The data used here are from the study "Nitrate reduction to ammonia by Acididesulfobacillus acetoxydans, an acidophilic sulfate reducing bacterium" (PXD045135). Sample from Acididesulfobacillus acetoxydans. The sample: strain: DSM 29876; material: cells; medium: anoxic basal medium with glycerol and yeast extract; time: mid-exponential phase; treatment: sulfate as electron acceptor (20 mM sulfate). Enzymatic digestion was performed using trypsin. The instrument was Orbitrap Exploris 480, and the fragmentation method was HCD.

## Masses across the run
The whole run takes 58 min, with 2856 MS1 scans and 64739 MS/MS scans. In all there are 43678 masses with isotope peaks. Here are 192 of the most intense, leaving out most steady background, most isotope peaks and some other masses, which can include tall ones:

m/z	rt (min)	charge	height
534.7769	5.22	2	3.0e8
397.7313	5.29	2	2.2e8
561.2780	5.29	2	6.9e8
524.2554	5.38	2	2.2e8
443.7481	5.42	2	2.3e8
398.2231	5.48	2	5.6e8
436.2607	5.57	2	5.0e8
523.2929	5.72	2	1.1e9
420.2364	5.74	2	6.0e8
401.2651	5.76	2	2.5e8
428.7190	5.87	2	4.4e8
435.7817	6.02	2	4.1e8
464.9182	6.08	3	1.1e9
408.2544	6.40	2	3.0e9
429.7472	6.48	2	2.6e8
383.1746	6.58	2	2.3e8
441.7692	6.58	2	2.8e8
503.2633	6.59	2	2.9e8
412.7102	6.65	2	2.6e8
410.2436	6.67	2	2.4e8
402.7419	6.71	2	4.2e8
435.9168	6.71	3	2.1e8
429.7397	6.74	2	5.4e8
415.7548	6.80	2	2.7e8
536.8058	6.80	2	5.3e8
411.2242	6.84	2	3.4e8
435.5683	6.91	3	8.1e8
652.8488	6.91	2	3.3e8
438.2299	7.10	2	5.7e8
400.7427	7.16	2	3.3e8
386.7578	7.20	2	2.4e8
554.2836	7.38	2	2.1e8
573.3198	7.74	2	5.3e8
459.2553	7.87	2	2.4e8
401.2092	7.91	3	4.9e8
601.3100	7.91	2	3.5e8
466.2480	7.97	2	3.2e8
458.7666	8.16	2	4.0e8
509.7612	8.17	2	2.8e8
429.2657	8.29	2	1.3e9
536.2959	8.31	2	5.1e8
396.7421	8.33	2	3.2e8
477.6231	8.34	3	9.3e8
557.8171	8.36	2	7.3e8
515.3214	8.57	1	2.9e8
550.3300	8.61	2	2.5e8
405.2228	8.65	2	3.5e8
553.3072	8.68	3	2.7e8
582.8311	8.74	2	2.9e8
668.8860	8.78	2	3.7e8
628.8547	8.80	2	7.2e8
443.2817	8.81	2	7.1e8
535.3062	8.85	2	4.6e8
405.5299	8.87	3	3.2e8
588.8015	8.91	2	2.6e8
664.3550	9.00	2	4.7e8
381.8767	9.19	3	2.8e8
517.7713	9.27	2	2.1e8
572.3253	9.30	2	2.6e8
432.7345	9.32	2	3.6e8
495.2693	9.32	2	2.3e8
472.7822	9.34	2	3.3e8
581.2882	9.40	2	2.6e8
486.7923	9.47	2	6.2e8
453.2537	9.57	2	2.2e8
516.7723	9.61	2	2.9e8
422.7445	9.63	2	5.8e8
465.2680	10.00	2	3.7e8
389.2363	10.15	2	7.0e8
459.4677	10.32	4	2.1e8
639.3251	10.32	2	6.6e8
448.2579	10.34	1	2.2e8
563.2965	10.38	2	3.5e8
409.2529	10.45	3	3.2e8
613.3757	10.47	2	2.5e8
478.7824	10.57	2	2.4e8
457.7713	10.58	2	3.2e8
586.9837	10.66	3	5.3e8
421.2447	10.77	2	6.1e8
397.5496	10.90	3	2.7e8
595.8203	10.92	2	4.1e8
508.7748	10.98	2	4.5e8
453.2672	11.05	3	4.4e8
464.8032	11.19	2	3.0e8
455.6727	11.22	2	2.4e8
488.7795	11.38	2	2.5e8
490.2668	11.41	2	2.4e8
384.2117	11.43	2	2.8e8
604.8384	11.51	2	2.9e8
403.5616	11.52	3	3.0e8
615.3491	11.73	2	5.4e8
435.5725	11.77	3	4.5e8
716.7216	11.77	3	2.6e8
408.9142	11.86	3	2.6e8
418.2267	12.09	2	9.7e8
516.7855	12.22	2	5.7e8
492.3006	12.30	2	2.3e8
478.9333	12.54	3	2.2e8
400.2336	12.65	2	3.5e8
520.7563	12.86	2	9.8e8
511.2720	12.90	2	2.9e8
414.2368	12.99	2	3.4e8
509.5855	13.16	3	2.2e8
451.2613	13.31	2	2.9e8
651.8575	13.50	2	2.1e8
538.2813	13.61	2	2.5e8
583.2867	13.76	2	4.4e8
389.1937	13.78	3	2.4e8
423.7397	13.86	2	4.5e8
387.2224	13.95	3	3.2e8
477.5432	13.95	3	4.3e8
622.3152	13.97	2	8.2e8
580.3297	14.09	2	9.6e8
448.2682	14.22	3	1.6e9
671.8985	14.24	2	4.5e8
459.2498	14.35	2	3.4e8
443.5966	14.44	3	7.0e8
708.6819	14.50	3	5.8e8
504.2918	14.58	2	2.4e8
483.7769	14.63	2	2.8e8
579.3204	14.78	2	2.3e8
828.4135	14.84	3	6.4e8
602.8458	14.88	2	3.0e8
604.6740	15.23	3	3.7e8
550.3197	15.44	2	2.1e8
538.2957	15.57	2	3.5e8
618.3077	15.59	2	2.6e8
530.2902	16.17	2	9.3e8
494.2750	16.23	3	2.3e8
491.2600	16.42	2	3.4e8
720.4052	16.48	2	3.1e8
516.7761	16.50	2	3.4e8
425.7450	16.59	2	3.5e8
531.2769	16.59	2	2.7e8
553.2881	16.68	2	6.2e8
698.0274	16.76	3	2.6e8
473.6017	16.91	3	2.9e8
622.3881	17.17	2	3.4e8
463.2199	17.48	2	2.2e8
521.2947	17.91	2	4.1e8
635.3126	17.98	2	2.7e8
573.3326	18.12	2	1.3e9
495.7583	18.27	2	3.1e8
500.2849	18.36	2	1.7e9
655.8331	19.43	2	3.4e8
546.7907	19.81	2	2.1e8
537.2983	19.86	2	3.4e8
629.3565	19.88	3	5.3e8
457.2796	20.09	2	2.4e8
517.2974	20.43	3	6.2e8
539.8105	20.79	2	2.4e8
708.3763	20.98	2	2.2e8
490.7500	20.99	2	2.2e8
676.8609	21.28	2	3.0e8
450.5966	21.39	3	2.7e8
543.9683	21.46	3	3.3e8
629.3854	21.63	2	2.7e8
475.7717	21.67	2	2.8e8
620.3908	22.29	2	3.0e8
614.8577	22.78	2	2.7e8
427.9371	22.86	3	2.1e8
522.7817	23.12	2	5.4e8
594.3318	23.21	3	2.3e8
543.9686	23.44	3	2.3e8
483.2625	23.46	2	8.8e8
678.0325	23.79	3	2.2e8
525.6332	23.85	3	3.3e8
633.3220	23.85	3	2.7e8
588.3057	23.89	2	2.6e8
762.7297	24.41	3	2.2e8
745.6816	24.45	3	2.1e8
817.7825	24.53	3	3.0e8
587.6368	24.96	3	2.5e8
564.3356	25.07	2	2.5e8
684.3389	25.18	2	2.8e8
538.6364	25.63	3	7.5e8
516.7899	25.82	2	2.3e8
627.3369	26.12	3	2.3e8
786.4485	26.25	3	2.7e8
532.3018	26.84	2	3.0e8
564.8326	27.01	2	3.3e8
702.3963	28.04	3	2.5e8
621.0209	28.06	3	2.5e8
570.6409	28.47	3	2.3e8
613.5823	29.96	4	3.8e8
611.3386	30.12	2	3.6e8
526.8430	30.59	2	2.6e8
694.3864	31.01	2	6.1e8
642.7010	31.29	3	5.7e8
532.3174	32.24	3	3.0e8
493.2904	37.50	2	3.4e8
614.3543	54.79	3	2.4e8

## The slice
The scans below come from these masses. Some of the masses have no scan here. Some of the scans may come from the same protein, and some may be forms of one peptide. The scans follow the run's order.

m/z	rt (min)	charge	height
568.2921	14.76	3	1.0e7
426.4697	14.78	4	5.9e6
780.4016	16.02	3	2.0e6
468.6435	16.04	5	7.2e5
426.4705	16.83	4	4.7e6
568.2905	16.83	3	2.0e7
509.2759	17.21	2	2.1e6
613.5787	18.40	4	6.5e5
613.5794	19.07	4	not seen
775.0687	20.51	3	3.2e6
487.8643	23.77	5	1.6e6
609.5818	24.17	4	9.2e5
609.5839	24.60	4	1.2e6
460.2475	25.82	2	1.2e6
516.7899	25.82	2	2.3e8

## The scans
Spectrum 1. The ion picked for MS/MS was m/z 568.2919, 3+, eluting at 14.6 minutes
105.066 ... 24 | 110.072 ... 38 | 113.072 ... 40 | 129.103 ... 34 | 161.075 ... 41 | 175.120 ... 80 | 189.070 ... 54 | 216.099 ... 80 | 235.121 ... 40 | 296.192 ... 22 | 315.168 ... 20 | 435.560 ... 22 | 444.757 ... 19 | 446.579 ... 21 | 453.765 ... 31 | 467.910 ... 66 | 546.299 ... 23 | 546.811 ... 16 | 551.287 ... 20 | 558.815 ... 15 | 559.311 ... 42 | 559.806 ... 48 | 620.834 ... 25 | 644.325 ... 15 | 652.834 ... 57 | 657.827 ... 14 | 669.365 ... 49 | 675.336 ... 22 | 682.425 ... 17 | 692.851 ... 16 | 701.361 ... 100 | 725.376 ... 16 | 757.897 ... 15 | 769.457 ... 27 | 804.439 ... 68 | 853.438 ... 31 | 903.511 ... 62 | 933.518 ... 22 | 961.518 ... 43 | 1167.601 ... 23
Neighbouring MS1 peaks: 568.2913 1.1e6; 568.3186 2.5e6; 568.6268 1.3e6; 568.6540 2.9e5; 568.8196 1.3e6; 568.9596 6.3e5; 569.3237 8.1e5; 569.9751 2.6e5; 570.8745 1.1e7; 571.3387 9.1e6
Fragment matches:
725.376 y5+
853.438 y7+ +GA
1167.601 y10+ +NSL
652.834 y11++ +H
701.361 y12++ +P
467.910 y12+++
757.897 y13++ +L
189.070 b2+ +GM
129.103 y1-H2O+
620.834 y11-CH4SO++
644.325 y11-NH3++
669.365 y12-CH4SO++
692.851 y12-NH3++
161.075 a2+
315.168 int. NSL
110.072 imm H
Ranking:
#1 GMLPHNSLGAQM[Oxidation]FRK, probability 0.90
From: Large ribosomal subunit protein uL13 (rplM, A0A8S0XVB5)

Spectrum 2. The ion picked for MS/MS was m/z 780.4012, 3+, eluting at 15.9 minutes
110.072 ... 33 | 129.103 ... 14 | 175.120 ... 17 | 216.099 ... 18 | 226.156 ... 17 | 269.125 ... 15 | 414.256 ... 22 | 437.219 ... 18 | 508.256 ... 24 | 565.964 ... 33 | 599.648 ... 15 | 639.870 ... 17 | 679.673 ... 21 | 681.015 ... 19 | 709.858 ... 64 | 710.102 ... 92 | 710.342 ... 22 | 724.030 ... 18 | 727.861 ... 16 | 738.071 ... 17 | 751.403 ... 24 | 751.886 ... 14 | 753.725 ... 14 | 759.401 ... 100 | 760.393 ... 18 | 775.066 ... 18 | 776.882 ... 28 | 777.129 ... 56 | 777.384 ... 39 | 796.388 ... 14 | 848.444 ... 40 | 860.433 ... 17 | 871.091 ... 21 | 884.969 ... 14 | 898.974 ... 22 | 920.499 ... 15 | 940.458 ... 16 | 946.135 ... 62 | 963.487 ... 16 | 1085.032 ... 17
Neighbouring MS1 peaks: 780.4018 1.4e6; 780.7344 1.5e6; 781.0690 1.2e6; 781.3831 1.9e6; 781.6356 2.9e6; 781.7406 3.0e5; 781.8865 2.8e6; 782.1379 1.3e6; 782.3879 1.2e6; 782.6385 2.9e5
Fragment matches:
175.120 y1+ +R
1085.032 y19++
437.219 b4+
508.256 b5+ +A
110.072 imm H
Ranking:
#1 AVEHAIKGM[Oxidation]LPHNSLGAQM[Oxidation]FR, probability 0.60
#2 anything else, probability 0.40
From: Large ribosomal subunit protein uL13 (rplM, A0A8S0XVB5), if the peptide is right

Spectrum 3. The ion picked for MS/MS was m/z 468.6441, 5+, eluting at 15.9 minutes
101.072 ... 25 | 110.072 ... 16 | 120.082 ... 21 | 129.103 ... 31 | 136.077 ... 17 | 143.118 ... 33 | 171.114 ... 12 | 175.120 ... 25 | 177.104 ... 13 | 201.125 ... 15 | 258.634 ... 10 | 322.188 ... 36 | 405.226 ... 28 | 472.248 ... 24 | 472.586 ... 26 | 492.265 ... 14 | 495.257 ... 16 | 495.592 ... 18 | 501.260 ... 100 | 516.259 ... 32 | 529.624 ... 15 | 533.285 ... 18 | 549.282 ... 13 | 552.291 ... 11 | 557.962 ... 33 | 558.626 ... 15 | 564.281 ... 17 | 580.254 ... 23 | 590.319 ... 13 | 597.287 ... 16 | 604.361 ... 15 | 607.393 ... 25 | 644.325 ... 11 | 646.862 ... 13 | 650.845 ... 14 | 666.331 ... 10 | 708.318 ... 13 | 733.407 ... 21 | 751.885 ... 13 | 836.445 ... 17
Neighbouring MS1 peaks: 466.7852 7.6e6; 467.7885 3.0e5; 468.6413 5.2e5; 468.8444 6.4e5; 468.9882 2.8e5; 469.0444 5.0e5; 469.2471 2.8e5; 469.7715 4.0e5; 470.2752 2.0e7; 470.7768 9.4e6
Fragment matches:
175.120 y1+ +R
322.188 y2+ +F
597.287 y4+ +QM[Oxidation]
171.114 b2+ +AV
650.845 b12++
472.248 b13+++ +N
501.260 b14+++ +S
836.445 b16++ +LG
557.962 b16+++
405.226 y3-CH4SO+
533.285 y4-CH4SO+
580.254 y4-NH3+
708.318 y6-NH3+
143.118 a2+
201.125 int. SL
549.282 int. PHNSL
101.072 imm Q
110.072 imm H
120.082 imm F
472.586 b13+++ M+1
Ranking:
#1 AVEHAIKGM[Oxidation]LPHNSLGAQM[Oxidation]FR, probability 0.90
From: Large ribosomal subunit protein uL13 (rplM, A0A8S0XVB5)

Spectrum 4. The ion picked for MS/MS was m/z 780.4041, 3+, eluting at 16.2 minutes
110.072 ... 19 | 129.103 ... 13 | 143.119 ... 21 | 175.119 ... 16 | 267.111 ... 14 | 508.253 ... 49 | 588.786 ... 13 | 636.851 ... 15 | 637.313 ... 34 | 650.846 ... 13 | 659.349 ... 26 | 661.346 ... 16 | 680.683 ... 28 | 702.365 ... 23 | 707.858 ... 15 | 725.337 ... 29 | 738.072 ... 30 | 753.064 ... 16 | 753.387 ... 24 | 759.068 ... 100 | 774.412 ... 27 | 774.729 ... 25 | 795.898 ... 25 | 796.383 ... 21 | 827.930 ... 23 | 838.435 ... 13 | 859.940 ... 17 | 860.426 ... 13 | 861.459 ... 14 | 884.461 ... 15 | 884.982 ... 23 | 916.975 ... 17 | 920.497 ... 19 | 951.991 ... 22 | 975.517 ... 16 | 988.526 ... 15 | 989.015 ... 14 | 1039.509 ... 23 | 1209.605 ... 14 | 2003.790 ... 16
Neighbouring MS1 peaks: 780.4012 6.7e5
Fragment matches:
175.119 y1+ +R
725.337 y6+
838.435 y7+ +L
1039.509 y9+ +NS
588.786 y10++ +H
637.313 y11++ +P
859.940 y15++
951.991 y17++ +AI
680.683 y18+++ +H
508.253 b5+
650.846 b12++
707.858 b13++ +N
661.346 y6-CH4SO+
861.459 y8-CH4SO+
827.930 b16-NH3++
143.119 a2+
759.068 parent-CH4SO+++
774.729 parent-NH3+++
110.072 imm H
Ranking:
#1 AVEHAIKGM[Oxidation]LPHNSLGAQM[Oxidation]FR, probability 0.99
From: Large ribosomal subunit protein uL13 (rplM, A0A8S0XVB5)

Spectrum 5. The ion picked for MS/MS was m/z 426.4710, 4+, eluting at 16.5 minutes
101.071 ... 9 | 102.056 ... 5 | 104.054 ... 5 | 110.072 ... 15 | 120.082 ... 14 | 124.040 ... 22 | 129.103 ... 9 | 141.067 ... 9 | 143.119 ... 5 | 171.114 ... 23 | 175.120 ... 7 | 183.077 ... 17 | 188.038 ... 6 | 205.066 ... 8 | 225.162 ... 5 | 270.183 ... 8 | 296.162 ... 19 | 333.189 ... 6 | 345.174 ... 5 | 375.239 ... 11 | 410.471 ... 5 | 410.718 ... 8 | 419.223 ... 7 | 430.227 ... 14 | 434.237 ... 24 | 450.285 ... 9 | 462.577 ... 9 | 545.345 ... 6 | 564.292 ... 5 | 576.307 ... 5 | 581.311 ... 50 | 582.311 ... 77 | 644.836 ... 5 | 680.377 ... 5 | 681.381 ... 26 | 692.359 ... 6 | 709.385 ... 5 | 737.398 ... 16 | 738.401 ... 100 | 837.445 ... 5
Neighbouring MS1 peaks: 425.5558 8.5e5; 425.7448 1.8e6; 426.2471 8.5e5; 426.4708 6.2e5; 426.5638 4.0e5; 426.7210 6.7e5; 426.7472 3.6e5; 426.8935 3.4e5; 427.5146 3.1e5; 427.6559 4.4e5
Fragment matches:
450.285 y3+ +FRK
709.385 y5+ +QM
837.445 y7+ +GA
419.223 y7++
576.307 y10++ +NSL
644.836 y11++ +H
430.227 y11+++
462.577 y12+++ +P
205.066 b2+ +GM[Oxidation]
129.103 y1-H2O+
692.359 y5-NH3+
141.067 b2-CH4SO+
410.471 parent-CH4SO++++
101.071 imm Q
104.054 imm M
110.072 imm H
120.082 imm F
Ranking:
#1 GM[Oxidation]LPHNSLGAQMFRK, probability 0.99
From: Large ribosomal subunit protein uL13 (rplM, A0A8S0XVB5)
Likely interfering peptide: IGVFTSAR, charge 2, m/z 425.74; its peaks: b2+ 171.114, y1+ 175.120, b3+ 270.183, y3+ 333.189, y4+ 434.237, y5+ 581.311, y6+ 680.377, y7+ 737.398

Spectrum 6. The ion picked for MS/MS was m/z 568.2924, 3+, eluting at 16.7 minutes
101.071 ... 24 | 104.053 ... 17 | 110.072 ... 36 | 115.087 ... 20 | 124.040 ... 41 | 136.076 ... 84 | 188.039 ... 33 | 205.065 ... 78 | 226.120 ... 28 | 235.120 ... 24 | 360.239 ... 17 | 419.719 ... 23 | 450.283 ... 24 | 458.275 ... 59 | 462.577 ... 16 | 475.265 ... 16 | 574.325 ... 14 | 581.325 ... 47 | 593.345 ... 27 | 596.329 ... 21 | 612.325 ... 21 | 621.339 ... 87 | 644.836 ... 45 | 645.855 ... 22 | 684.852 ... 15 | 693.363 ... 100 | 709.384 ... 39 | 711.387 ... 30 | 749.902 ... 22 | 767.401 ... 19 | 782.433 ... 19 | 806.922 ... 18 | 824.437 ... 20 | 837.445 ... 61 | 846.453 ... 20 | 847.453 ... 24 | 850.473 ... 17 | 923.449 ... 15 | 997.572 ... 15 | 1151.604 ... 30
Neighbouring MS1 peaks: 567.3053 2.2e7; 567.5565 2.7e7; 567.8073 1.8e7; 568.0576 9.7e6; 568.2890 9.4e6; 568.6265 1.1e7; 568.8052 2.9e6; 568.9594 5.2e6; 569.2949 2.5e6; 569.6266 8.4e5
Same neutral mass as scan 5, at another charge and at about the same time. Recurring here: that scan's b2+, y3+, y5+, y7+, y11++ and y12+++.
Fragment matches:
450.283 y3+ +FRK
581.325 y4+ +M
709.384 y5+ +Q
837.445 y7+ +GA
1151.604 y10+ +NSL
644.836 y11++ +H
693.363 y12++ +P
462.577 y12+++
749.902 y13++ +L
205.065 b2+ +GM[Oxidation]
923.449 b9+
684.852 y12-NH3++
235.120 int. PH
101.071 imm Q
104.053 imm M
110.072 imm H
Ranking:
#1 GM[Oxidation]LPHNSLGAQMFRK, probability 0.99
From: Large ribosomal subunit protein uL13 (rplM, A0A8S0XVB5)
Likely interfering peptide: RSTIYPQMVGHTIAVHDGRK, charge 4, m/z 567.31; its peaks: y3+ 360.239, b4+ 458.275, y4+ 475.265, y5+ 612.325, b5+ 621.339, y7+ 782.433, b7+ 846.453

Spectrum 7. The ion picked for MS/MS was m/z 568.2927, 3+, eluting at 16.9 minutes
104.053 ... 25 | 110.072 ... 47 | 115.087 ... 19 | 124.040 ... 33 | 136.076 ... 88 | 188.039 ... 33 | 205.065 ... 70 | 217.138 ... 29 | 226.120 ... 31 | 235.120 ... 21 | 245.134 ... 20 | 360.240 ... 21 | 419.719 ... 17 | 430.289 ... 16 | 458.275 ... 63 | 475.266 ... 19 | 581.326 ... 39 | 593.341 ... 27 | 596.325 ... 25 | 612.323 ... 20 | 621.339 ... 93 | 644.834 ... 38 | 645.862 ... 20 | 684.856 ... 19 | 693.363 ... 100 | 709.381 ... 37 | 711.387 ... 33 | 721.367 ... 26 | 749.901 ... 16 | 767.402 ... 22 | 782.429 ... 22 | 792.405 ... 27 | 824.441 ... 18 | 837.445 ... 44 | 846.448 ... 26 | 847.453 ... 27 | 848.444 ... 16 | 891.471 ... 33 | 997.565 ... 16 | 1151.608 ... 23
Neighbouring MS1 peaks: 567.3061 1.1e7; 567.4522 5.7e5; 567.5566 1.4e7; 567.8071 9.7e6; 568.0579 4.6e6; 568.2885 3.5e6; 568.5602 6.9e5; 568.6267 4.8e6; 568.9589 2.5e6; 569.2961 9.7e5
The same precursor as scan 6 and at about the same time. Shared peaks include scan 6's b2+, y4+, y5+, y7+, y10+, y11++, y12++ and y13++.
Fragment matches:
581.326 y4+
709.381 y5+ +Q
837.445 y7+ +GA
1151.608 y10+ +NSL
644.834 y11++ +H
693.363 y12++ +P
749.901 y13++ +L
205.065 b2+ +GM[Oxidation]
684.856 y12-NH3++
104.053 imm M
110.072 imm H
Ranking:
#1 GM[Oxidation]LPHNSLGAQMFRK, probability 0.99
From: Large ribosomal subunit protein uL13 (rplM, A0A8S0XVB5)
Likely interfering peptide: RSTIYPQMVGHTIAVHDGRK, charge 4, m/z 567.31; its peaks: y3+ 360.240, b4+ 458.275, y4+ 475.266, y5+ 612.323, b5+ 621.339, y7+ 782.429, b7+ 846.448

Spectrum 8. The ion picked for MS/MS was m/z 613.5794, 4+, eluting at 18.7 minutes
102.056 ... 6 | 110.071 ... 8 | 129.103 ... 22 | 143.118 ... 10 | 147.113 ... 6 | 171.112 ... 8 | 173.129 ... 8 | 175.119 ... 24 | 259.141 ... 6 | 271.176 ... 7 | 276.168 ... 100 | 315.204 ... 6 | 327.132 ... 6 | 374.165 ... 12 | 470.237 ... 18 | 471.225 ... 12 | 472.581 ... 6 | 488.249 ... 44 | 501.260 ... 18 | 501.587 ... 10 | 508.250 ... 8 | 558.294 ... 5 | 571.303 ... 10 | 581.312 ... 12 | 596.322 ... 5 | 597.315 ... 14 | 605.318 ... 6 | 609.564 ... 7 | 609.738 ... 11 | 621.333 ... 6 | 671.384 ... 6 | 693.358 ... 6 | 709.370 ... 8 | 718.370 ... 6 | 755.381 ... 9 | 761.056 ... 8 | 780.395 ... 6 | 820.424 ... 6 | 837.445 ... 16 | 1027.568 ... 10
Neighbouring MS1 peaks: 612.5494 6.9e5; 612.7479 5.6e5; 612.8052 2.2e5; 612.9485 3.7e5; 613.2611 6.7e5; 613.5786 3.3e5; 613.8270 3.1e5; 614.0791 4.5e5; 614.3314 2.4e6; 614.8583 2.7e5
Against scan 4, this peptide measures about 112.10 Da heavier. Shared peaks include that scan's b5+. Shifted by that mass, divided by the ion's charge: scan 4's y6+ to 837.445 (y7+ here), y11++ to 693.358 (y12++ here).
Fragment matches:
147.113 y1+ +K
581.312 y4+ +MFR
709.370 y5+ +Q
837.445 y7+ +GA
693.358 y12++
761.056 y20+++
171.112 b2+ +AV
508.250 b5+ +EHA
621.333 b6+ +I
501.260 b14+++
129.103 y1-H2O+
820.424 y7-NH3+
143.118 a2+
102.056 imm E
110.071 imm H
Ranking:
#1 AVEHAIKGM[Oxidation]LPHNSLGAQMFRK, probability 0.90
From: Large ribosomal subunit protein uL13 (rplM, A0A8S0XVB5)

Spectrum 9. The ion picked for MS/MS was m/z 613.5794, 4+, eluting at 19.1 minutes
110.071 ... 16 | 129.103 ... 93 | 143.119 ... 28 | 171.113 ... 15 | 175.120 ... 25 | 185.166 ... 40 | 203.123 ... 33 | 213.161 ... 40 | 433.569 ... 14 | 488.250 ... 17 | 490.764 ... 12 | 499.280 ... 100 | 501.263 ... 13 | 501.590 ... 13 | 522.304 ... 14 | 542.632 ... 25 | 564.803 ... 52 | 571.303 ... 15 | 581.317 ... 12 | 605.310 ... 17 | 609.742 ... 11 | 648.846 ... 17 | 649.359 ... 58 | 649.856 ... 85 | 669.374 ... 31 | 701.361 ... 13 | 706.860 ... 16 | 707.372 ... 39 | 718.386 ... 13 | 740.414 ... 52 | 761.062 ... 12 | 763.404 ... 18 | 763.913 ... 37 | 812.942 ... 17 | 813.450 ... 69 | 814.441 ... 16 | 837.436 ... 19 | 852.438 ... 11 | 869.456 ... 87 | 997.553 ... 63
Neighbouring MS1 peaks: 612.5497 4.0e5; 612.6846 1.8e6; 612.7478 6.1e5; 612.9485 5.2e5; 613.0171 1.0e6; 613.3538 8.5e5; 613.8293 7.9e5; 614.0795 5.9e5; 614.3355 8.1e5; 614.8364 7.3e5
Same precursor as scan 8 and at about the same time. The peaks in common include scan 8's b2+, b14+++, y4+, y7+ and y20+++.
Fragment matches:
581.317 y4+
837.436 y7+ +GAQ
761.062 y20+++
171.113 b2+ +AV
501.263 b14+++
129.103 y1-H2O+
763.404 y6-NH3+
143.119 a2+
110.071 imm H
Ranking:
#1 AVEHAIKGM[Oxidation]LPHNSLGAQMFRK, probability 0.55
#2 AVEHAIKGMLPHNSLGAQM[Oxidation]FRK, probability 0.05
#3 anything else, probability 0.40
These differ only in where the modification sits.
From: Large ribosomal subunit protein uL13 (rplM, A0A8S0XVB5), if the peptide is right
Likely interfering peptide: VMKEAFYIAR, charge 2, m/z 614.34; its peaks: y1+ 175.120, b4+ 488.250, y4+ 522.304, y5+ 669.374, y6+ 740.414, y7+ 869.456, y8+ 997.553

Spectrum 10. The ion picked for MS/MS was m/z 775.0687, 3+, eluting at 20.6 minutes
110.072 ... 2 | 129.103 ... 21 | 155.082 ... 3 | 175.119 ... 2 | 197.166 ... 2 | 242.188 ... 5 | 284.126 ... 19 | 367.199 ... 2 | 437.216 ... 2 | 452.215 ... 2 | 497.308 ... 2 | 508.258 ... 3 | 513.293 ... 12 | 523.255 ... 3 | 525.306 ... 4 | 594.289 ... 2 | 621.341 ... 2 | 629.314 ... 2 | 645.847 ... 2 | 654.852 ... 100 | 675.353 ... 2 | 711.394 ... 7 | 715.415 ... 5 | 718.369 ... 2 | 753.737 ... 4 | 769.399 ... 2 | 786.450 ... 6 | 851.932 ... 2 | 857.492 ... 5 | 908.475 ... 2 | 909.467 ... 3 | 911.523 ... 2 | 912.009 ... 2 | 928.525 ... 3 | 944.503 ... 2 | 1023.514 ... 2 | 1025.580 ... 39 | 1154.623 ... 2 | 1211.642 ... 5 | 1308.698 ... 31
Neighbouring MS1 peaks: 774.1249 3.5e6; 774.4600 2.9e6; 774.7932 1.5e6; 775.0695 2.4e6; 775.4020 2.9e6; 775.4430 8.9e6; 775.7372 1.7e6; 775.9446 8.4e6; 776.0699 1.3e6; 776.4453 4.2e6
Against scan 4, the neutral mass is about 16.01 Da lighter. The peaks in common include that scan's b5+ and y1+. Shifted by that mass, divided by the ion's charge: scan 4's y9+ to 1023.514, y11++ to 629.314, y15++ to 851.932, y18+++ to 675.353.
Fragment matches:
175.119 y1+ +R
909.467 y8+
1023.514 y9+ +N
629.314 y11++ +PH
851.932 y15++
908.475 y16++ +I
675.353 y18+++ +HA
718.369 y19+++ +E
437.216 b4+
508.258 b5+ +A
621.341 b6+ +I
753.737 parent-CH4SO+++
769.399 parent-NH3+++
110.072 imm H
Ranking:
#1 AVEHAIKGM[Oxidation]LPHNSLGAQMFR, probability 0.90
From: Large ribosomal subunit protein uL13 (rplM, A0A8S0XVB5)
Likely interfering peptide: KIPGEPAAAAQELVR, charge 2, m/z 775.44; its peaks: b2+ 242.188, b5+ 525.306, y6+ 715.415, y7+ 786.450, y8+ 857.492, y9+ 928.525, y10+ 1025.580, y11+ 1154.623, y12+ 1211.642, y13+ 1308.698

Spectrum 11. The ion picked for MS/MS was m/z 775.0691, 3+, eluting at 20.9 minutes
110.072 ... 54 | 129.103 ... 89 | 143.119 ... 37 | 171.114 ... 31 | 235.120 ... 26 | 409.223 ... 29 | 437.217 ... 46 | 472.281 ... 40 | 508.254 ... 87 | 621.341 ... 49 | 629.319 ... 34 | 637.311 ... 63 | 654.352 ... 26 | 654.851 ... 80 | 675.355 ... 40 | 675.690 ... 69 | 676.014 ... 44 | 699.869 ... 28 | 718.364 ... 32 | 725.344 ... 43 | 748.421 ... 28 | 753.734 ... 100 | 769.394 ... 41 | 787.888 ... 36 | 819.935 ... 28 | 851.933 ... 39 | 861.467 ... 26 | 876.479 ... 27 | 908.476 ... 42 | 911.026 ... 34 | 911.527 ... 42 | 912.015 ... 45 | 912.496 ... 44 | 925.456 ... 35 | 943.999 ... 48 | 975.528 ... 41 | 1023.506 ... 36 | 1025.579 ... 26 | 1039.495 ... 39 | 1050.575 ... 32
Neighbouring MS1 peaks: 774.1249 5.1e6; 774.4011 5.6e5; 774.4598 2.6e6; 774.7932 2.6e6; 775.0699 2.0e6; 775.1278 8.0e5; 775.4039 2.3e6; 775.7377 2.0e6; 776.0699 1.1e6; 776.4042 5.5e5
The same precursor as scan 10 and at about the same time. A modification may sit on another residue here, which would move the fragments between the two sites. Shared peaks include that scan's b4+, b5+, b6+, y15++, y16++, y18+++ and y19+++.
Fragment matches:
235.120 y3++ +M[Oxidation]FR
725.344 y6+ +GAQ
925.456 y8+ +SL
1039.495 y9+ +N
637.311 y11++ +PH
787.888 y14++ +GML
851.933 y15++ +K
908.476 y16++ +I
943.999 y17++ +A
675.355 y18+++ +H
718.364 y19+++ +E
171.114 b2+ +AV
437.217 b4+ +EH
508.254 b5+ +A
621.341 b6+ +I
1050.575 b10+
699.869 b13++ +PHN
861.467 y8-CH4SO+
876.479 y16-CH4SO++
819.935 b16-NH3++
143.119 a2+
409.223 a4+
753.734 parent-CH4SO+++
769.394 parent-NH3+++
110.072 imm H
675.690 y18+++ M+1
Ranking:
#1 AVEHAIKGMLPHNSLGAQM[Oxidation]FR, probability 0.99
From: Large ribosomal subunit protein uL13 (rplM, A0A8S0XVB5)

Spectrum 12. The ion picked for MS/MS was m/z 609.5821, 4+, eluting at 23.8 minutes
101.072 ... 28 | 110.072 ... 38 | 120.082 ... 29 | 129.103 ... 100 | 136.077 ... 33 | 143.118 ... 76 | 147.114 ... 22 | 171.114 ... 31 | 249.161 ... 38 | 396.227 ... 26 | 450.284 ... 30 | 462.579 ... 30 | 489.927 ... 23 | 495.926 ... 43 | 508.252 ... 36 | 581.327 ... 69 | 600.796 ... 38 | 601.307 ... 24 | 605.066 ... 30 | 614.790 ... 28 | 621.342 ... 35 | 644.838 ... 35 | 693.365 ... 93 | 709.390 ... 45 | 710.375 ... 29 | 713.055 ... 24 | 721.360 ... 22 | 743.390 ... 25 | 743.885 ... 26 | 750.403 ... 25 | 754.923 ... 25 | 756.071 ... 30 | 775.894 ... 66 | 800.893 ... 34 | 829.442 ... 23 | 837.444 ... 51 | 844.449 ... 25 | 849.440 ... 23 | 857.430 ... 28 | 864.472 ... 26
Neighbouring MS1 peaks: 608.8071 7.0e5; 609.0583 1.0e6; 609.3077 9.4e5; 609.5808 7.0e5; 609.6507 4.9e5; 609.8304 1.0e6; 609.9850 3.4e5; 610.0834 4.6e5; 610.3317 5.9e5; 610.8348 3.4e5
Against scan 8, this peptide measures about 15.99 Da lighter. Recurring here: that scan's b2+, b5+, b6+, y1+, y7+ and y12++. Shifted by that mass, divided by the ion's charge: scan 8's b14+++ to 495.926.
Fragment matches:
147.114 y1+ +K
450.284 y3+ +FR
581.327 y4+ +M
709.390 y5+ +Q
837.444 y7+ +GA
644.838 y11++
693.365 y12++ +P
462.579 y12+++
171.114 b2+ +AV
508.252 b5+ +EHA
621.342 b6+ +I
743.390 b14++
495.926 b14+++
129.103 y1-H2O+
143.118 a2+
101.072 imm Q
110.072 imm H
120.082 imm F
743.885 b14++ M+1
Ranking:
#1 AVEHAIKGMLPHNSLGAQMFRK, probability 0.99
From: Large ribosomal subunit protein uL13 (rplM, A0A8S0XVB5)

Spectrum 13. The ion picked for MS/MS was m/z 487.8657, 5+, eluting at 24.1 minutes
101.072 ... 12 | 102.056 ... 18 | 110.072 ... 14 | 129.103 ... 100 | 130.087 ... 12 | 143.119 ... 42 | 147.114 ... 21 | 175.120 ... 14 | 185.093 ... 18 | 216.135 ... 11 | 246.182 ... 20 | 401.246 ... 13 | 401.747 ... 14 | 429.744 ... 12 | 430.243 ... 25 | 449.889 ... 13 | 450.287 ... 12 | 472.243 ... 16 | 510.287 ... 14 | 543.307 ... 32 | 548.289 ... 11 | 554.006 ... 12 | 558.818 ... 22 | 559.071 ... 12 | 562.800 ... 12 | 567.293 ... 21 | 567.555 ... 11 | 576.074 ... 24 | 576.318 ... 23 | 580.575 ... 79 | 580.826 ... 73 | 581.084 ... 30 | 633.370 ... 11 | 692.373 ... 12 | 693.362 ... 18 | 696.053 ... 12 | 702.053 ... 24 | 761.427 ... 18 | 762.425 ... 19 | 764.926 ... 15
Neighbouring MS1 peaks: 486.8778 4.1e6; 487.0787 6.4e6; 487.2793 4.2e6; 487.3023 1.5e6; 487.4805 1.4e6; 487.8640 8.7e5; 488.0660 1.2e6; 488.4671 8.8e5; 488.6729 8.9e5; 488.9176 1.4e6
Same neutral mass as scan 12, at another charge and at about the same time. Recurring here: scan 12's y1+, y3+ and y12++.
Fragment matches:
147.114 y1+ +K
450.287 y3+ +FR
693.362 y12++
576.318 b17+++
129.103 y1-H2O+
130.087 y1-NH3+
510.287 y9-H2O++
567.293 y10-H2O++
143.119 a2+
101.072 imm Q
102.056 imm E
110.072 imm H
Ranking:
#1 AVEHAIKGMLPHNSLGAQMFRK, probability 0.60
#2 anything else, probability 0.40
From: Large ribosomal subunit protein uL13 (rplM, A0A8S0XVB5), if the peptide is right

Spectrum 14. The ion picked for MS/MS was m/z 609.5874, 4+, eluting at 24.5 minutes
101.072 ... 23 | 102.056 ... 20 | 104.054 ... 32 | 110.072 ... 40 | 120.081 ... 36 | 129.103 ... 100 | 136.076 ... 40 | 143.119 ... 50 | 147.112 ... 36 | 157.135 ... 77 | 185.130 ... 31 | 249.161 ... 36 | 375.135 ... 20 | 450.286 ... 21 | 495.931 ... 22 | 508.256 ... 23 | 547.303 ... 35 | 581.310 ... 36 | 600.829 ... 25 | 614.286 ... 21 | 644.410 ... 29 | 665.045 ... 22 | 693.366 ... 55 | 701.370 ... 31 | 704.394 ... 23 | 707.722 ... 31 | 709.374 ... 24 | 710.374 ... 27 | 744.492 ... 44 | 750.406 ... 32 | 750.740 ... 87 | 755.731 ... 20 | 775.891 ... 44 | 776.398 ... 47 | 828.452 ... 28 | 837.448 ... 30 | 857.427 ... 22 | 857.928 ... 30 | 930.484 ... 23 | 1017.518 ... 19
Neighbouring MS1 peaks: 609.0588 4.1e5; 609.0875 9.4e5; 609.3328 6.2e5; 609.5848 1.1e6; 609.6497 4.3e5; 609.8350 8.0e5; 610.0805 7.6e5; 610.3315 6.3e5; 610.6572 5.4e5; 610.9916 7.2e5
Same precursor as scan 12. Recurring here: scan 12's b5+, b14+++, y1+, y3+, y7+ and y12++.
Fragment matches:
147.112 y1+ +K
450.286 y3+ +FR
837.448 y7+
693.366 y12++
755.731 y20+++
508.256 b5+
495.931 b14+++
828.452 b16++ +LG
129.103 y1-H2O+
143.119 a2+
101.072 imm Q
102.056 imm E
104.054 imm M
110.072 imm H
120.081 imm F
Ranking:
#1 AVEHAIKGMLPHNSLGAQMFRK, probability 0.90
From: Large ribosomal subunit protein uL13 (rplM, A0A8S0XVB5)

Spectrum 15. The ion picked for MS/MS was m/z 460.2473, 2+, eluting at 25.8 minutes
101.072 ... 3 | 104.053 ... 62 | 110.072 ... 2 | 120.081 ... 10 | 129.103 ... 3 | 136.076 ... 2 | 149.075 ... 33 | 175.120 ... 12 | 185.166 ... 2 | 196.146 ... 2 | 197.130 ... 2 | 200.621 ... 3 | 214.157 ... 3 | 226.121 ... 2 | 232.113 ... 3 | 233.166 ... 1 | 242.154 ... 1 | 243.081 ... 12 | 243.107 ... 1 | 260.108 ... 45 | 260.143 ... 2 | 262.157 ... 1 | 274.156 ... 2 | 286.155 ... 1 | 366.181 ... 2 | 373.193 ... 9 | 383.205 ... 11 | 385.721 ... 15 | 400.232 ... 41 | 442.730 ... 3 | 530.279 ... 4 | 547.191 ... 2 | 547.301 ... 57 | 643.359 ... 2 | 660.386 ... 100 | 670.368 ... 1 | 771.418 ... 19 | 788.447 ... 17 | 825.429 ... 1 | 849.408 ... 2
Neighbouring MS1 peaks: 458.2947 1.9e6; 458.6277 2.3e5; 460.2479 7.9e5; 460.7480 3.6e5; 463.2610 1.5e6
Fragment matches:
175.120 y1+ +R
400.232 y3+ +PQ
547.301 y4+ +F
274.156 y4++
660.386 y5+ +I
788.447 y6+ +Q
260.108 b2+ +MQ
373.193 b3+ +I
286.155 y2-NH3+
383.205 y3-NH3+
530.279 y4-NH3+
643.359 y5-NH3+
771.418 y6-NH3+
243.081 b2-NH3+
232.113 a2+
226.121 int. PQ
101.072 imm Q
104.053 imm M
120.081 imm F
Ranking:
#1 MQIFPQR, probability 0.99
From: Large ribosomal subunit protein uL13 (rplM, A0A8S0XVB5)

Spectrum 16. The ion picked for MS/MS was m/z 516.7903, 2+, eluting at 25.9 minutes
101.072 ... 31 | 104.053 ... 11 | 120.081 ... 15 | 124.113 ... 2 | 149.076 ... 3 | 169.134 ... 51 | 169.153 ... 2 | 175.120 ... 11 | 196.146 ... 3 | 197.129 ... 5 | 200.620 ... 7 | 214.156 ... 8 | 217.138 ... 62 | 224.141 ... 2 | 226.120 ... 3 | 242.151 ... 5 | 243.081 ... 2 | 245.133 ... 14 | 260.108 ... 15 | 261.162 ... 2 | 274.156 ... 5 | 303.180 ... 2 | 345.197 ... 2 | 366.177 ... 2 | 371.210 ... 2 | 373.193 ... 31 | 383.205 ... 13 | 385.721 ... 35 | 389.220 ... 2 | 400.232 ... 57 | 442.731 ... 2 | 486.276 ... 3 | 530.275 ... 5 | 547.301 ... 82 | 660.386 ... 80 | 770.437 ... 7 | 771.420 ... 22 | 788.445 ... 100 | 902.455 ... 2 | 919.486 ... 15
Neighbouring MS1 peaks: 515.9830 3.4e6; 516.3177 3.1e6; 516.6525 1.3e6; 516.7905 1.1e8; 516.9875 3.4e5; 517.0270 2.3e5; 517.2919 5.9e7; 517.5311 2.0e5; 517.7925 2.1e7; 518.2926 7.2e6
Relative to scan 15, this peptide measures about 113.09 Da heavier. The two peak together, so the shorter may have broken off the longer in the ion source. Shared peaks include scan 15's y1+, y3+, y4+, y4++, y5+ and y6+. Moved by the same mass: scan 15's b2+ to 373.193 (b3+ here), b3+ to 486.276 (b4+ here).
Fragment matches:
175.120 y1+ +R
303.180 y2+ +Q
400.232 y3+ +P
547.301 y4+ +F
274.156 y4++
660.386 y5+ +I
788.445 y6+ +Q
919.486 y7+ +M
245.133 b2+ +LM
373.193 b3+ +Q
486.276 b4+ +I
383.205 y3-NH3+
530.275 y4-NH3+
771.420 y6-NH3+
902.455 y7-NH3+
217.138 a2+
345.197 a3+
214.156 int. QI-CO
226.120 int. PQ
242.151 int. QI
260.108 int. MQ
261.162 int. IF
389.220 int. QIF
101.072 imm Q
104.053 imm M
120.081 imm F
Ranking:
#1 LMQIFPQR, probability 0.99
From: Large ribosomal subunit protein uL13 (rplM, A0A8S0XVB5)

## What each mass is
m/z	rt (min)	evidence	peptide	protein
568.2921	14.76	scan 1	GMLPHNSLGAQM[Oxidation]FRK	rplM
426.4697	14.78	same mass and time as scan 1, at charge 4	GMLPHNSLGAQM[Oxidation]FRK	rplM
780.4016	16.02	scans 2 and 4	AVEHAIKGM[Oxidation]LPHNSLGAQM[Oxidation]FR	rplM
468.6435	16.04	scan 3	AVEHAIKGM[Oxidation]LPHNSLGAQM[Oxidation]FR	rplM
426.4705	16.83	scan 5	GM[Oxidation]LPHNSLGAQMFRK	rplM
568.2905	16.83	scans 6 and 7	GM[Oxidation]LPHNSLGAQMFRK	rplM
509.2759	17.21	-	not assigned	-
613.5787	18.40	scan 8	AVEHAIKGM[Oxidation]LPHNSLGAQMFRK	rplM
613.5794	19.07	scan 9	AVEHAIKGM[Oxidation]LPHNSLGAQMFRK (uncertain)	rplM, if the peptide is right
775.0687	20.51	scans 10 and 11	AVEHAIKGMLPHNSLGAQM[Oxidation]FR	rplM
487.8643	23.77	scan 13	AVEHAIKGMLPHNSLGAQMFRK (uncertain)	rplM, if the peptide is right
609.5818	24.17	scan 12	AVEHAIKGMLPHNSLGAQMFRK	rplM
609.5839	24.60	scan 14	AVEHAIKGMLPHNSLGAQMFRK	rplM
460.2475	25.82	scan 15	MQIFPQR	rplM
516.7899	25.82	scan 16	LMQIFPQR	rplM

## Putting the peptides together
- Scans 1, 3, 4, 5, 6, 7, 8, 10, 11, 12, 14, 15 and 16: 5 peptides of Large ribosomal subunit protein uL13 (rplM, A0A8S0XVB5). These scans cover residues 92-121 of its 150 residues. Scans 2, 9 and 13 may belong here too.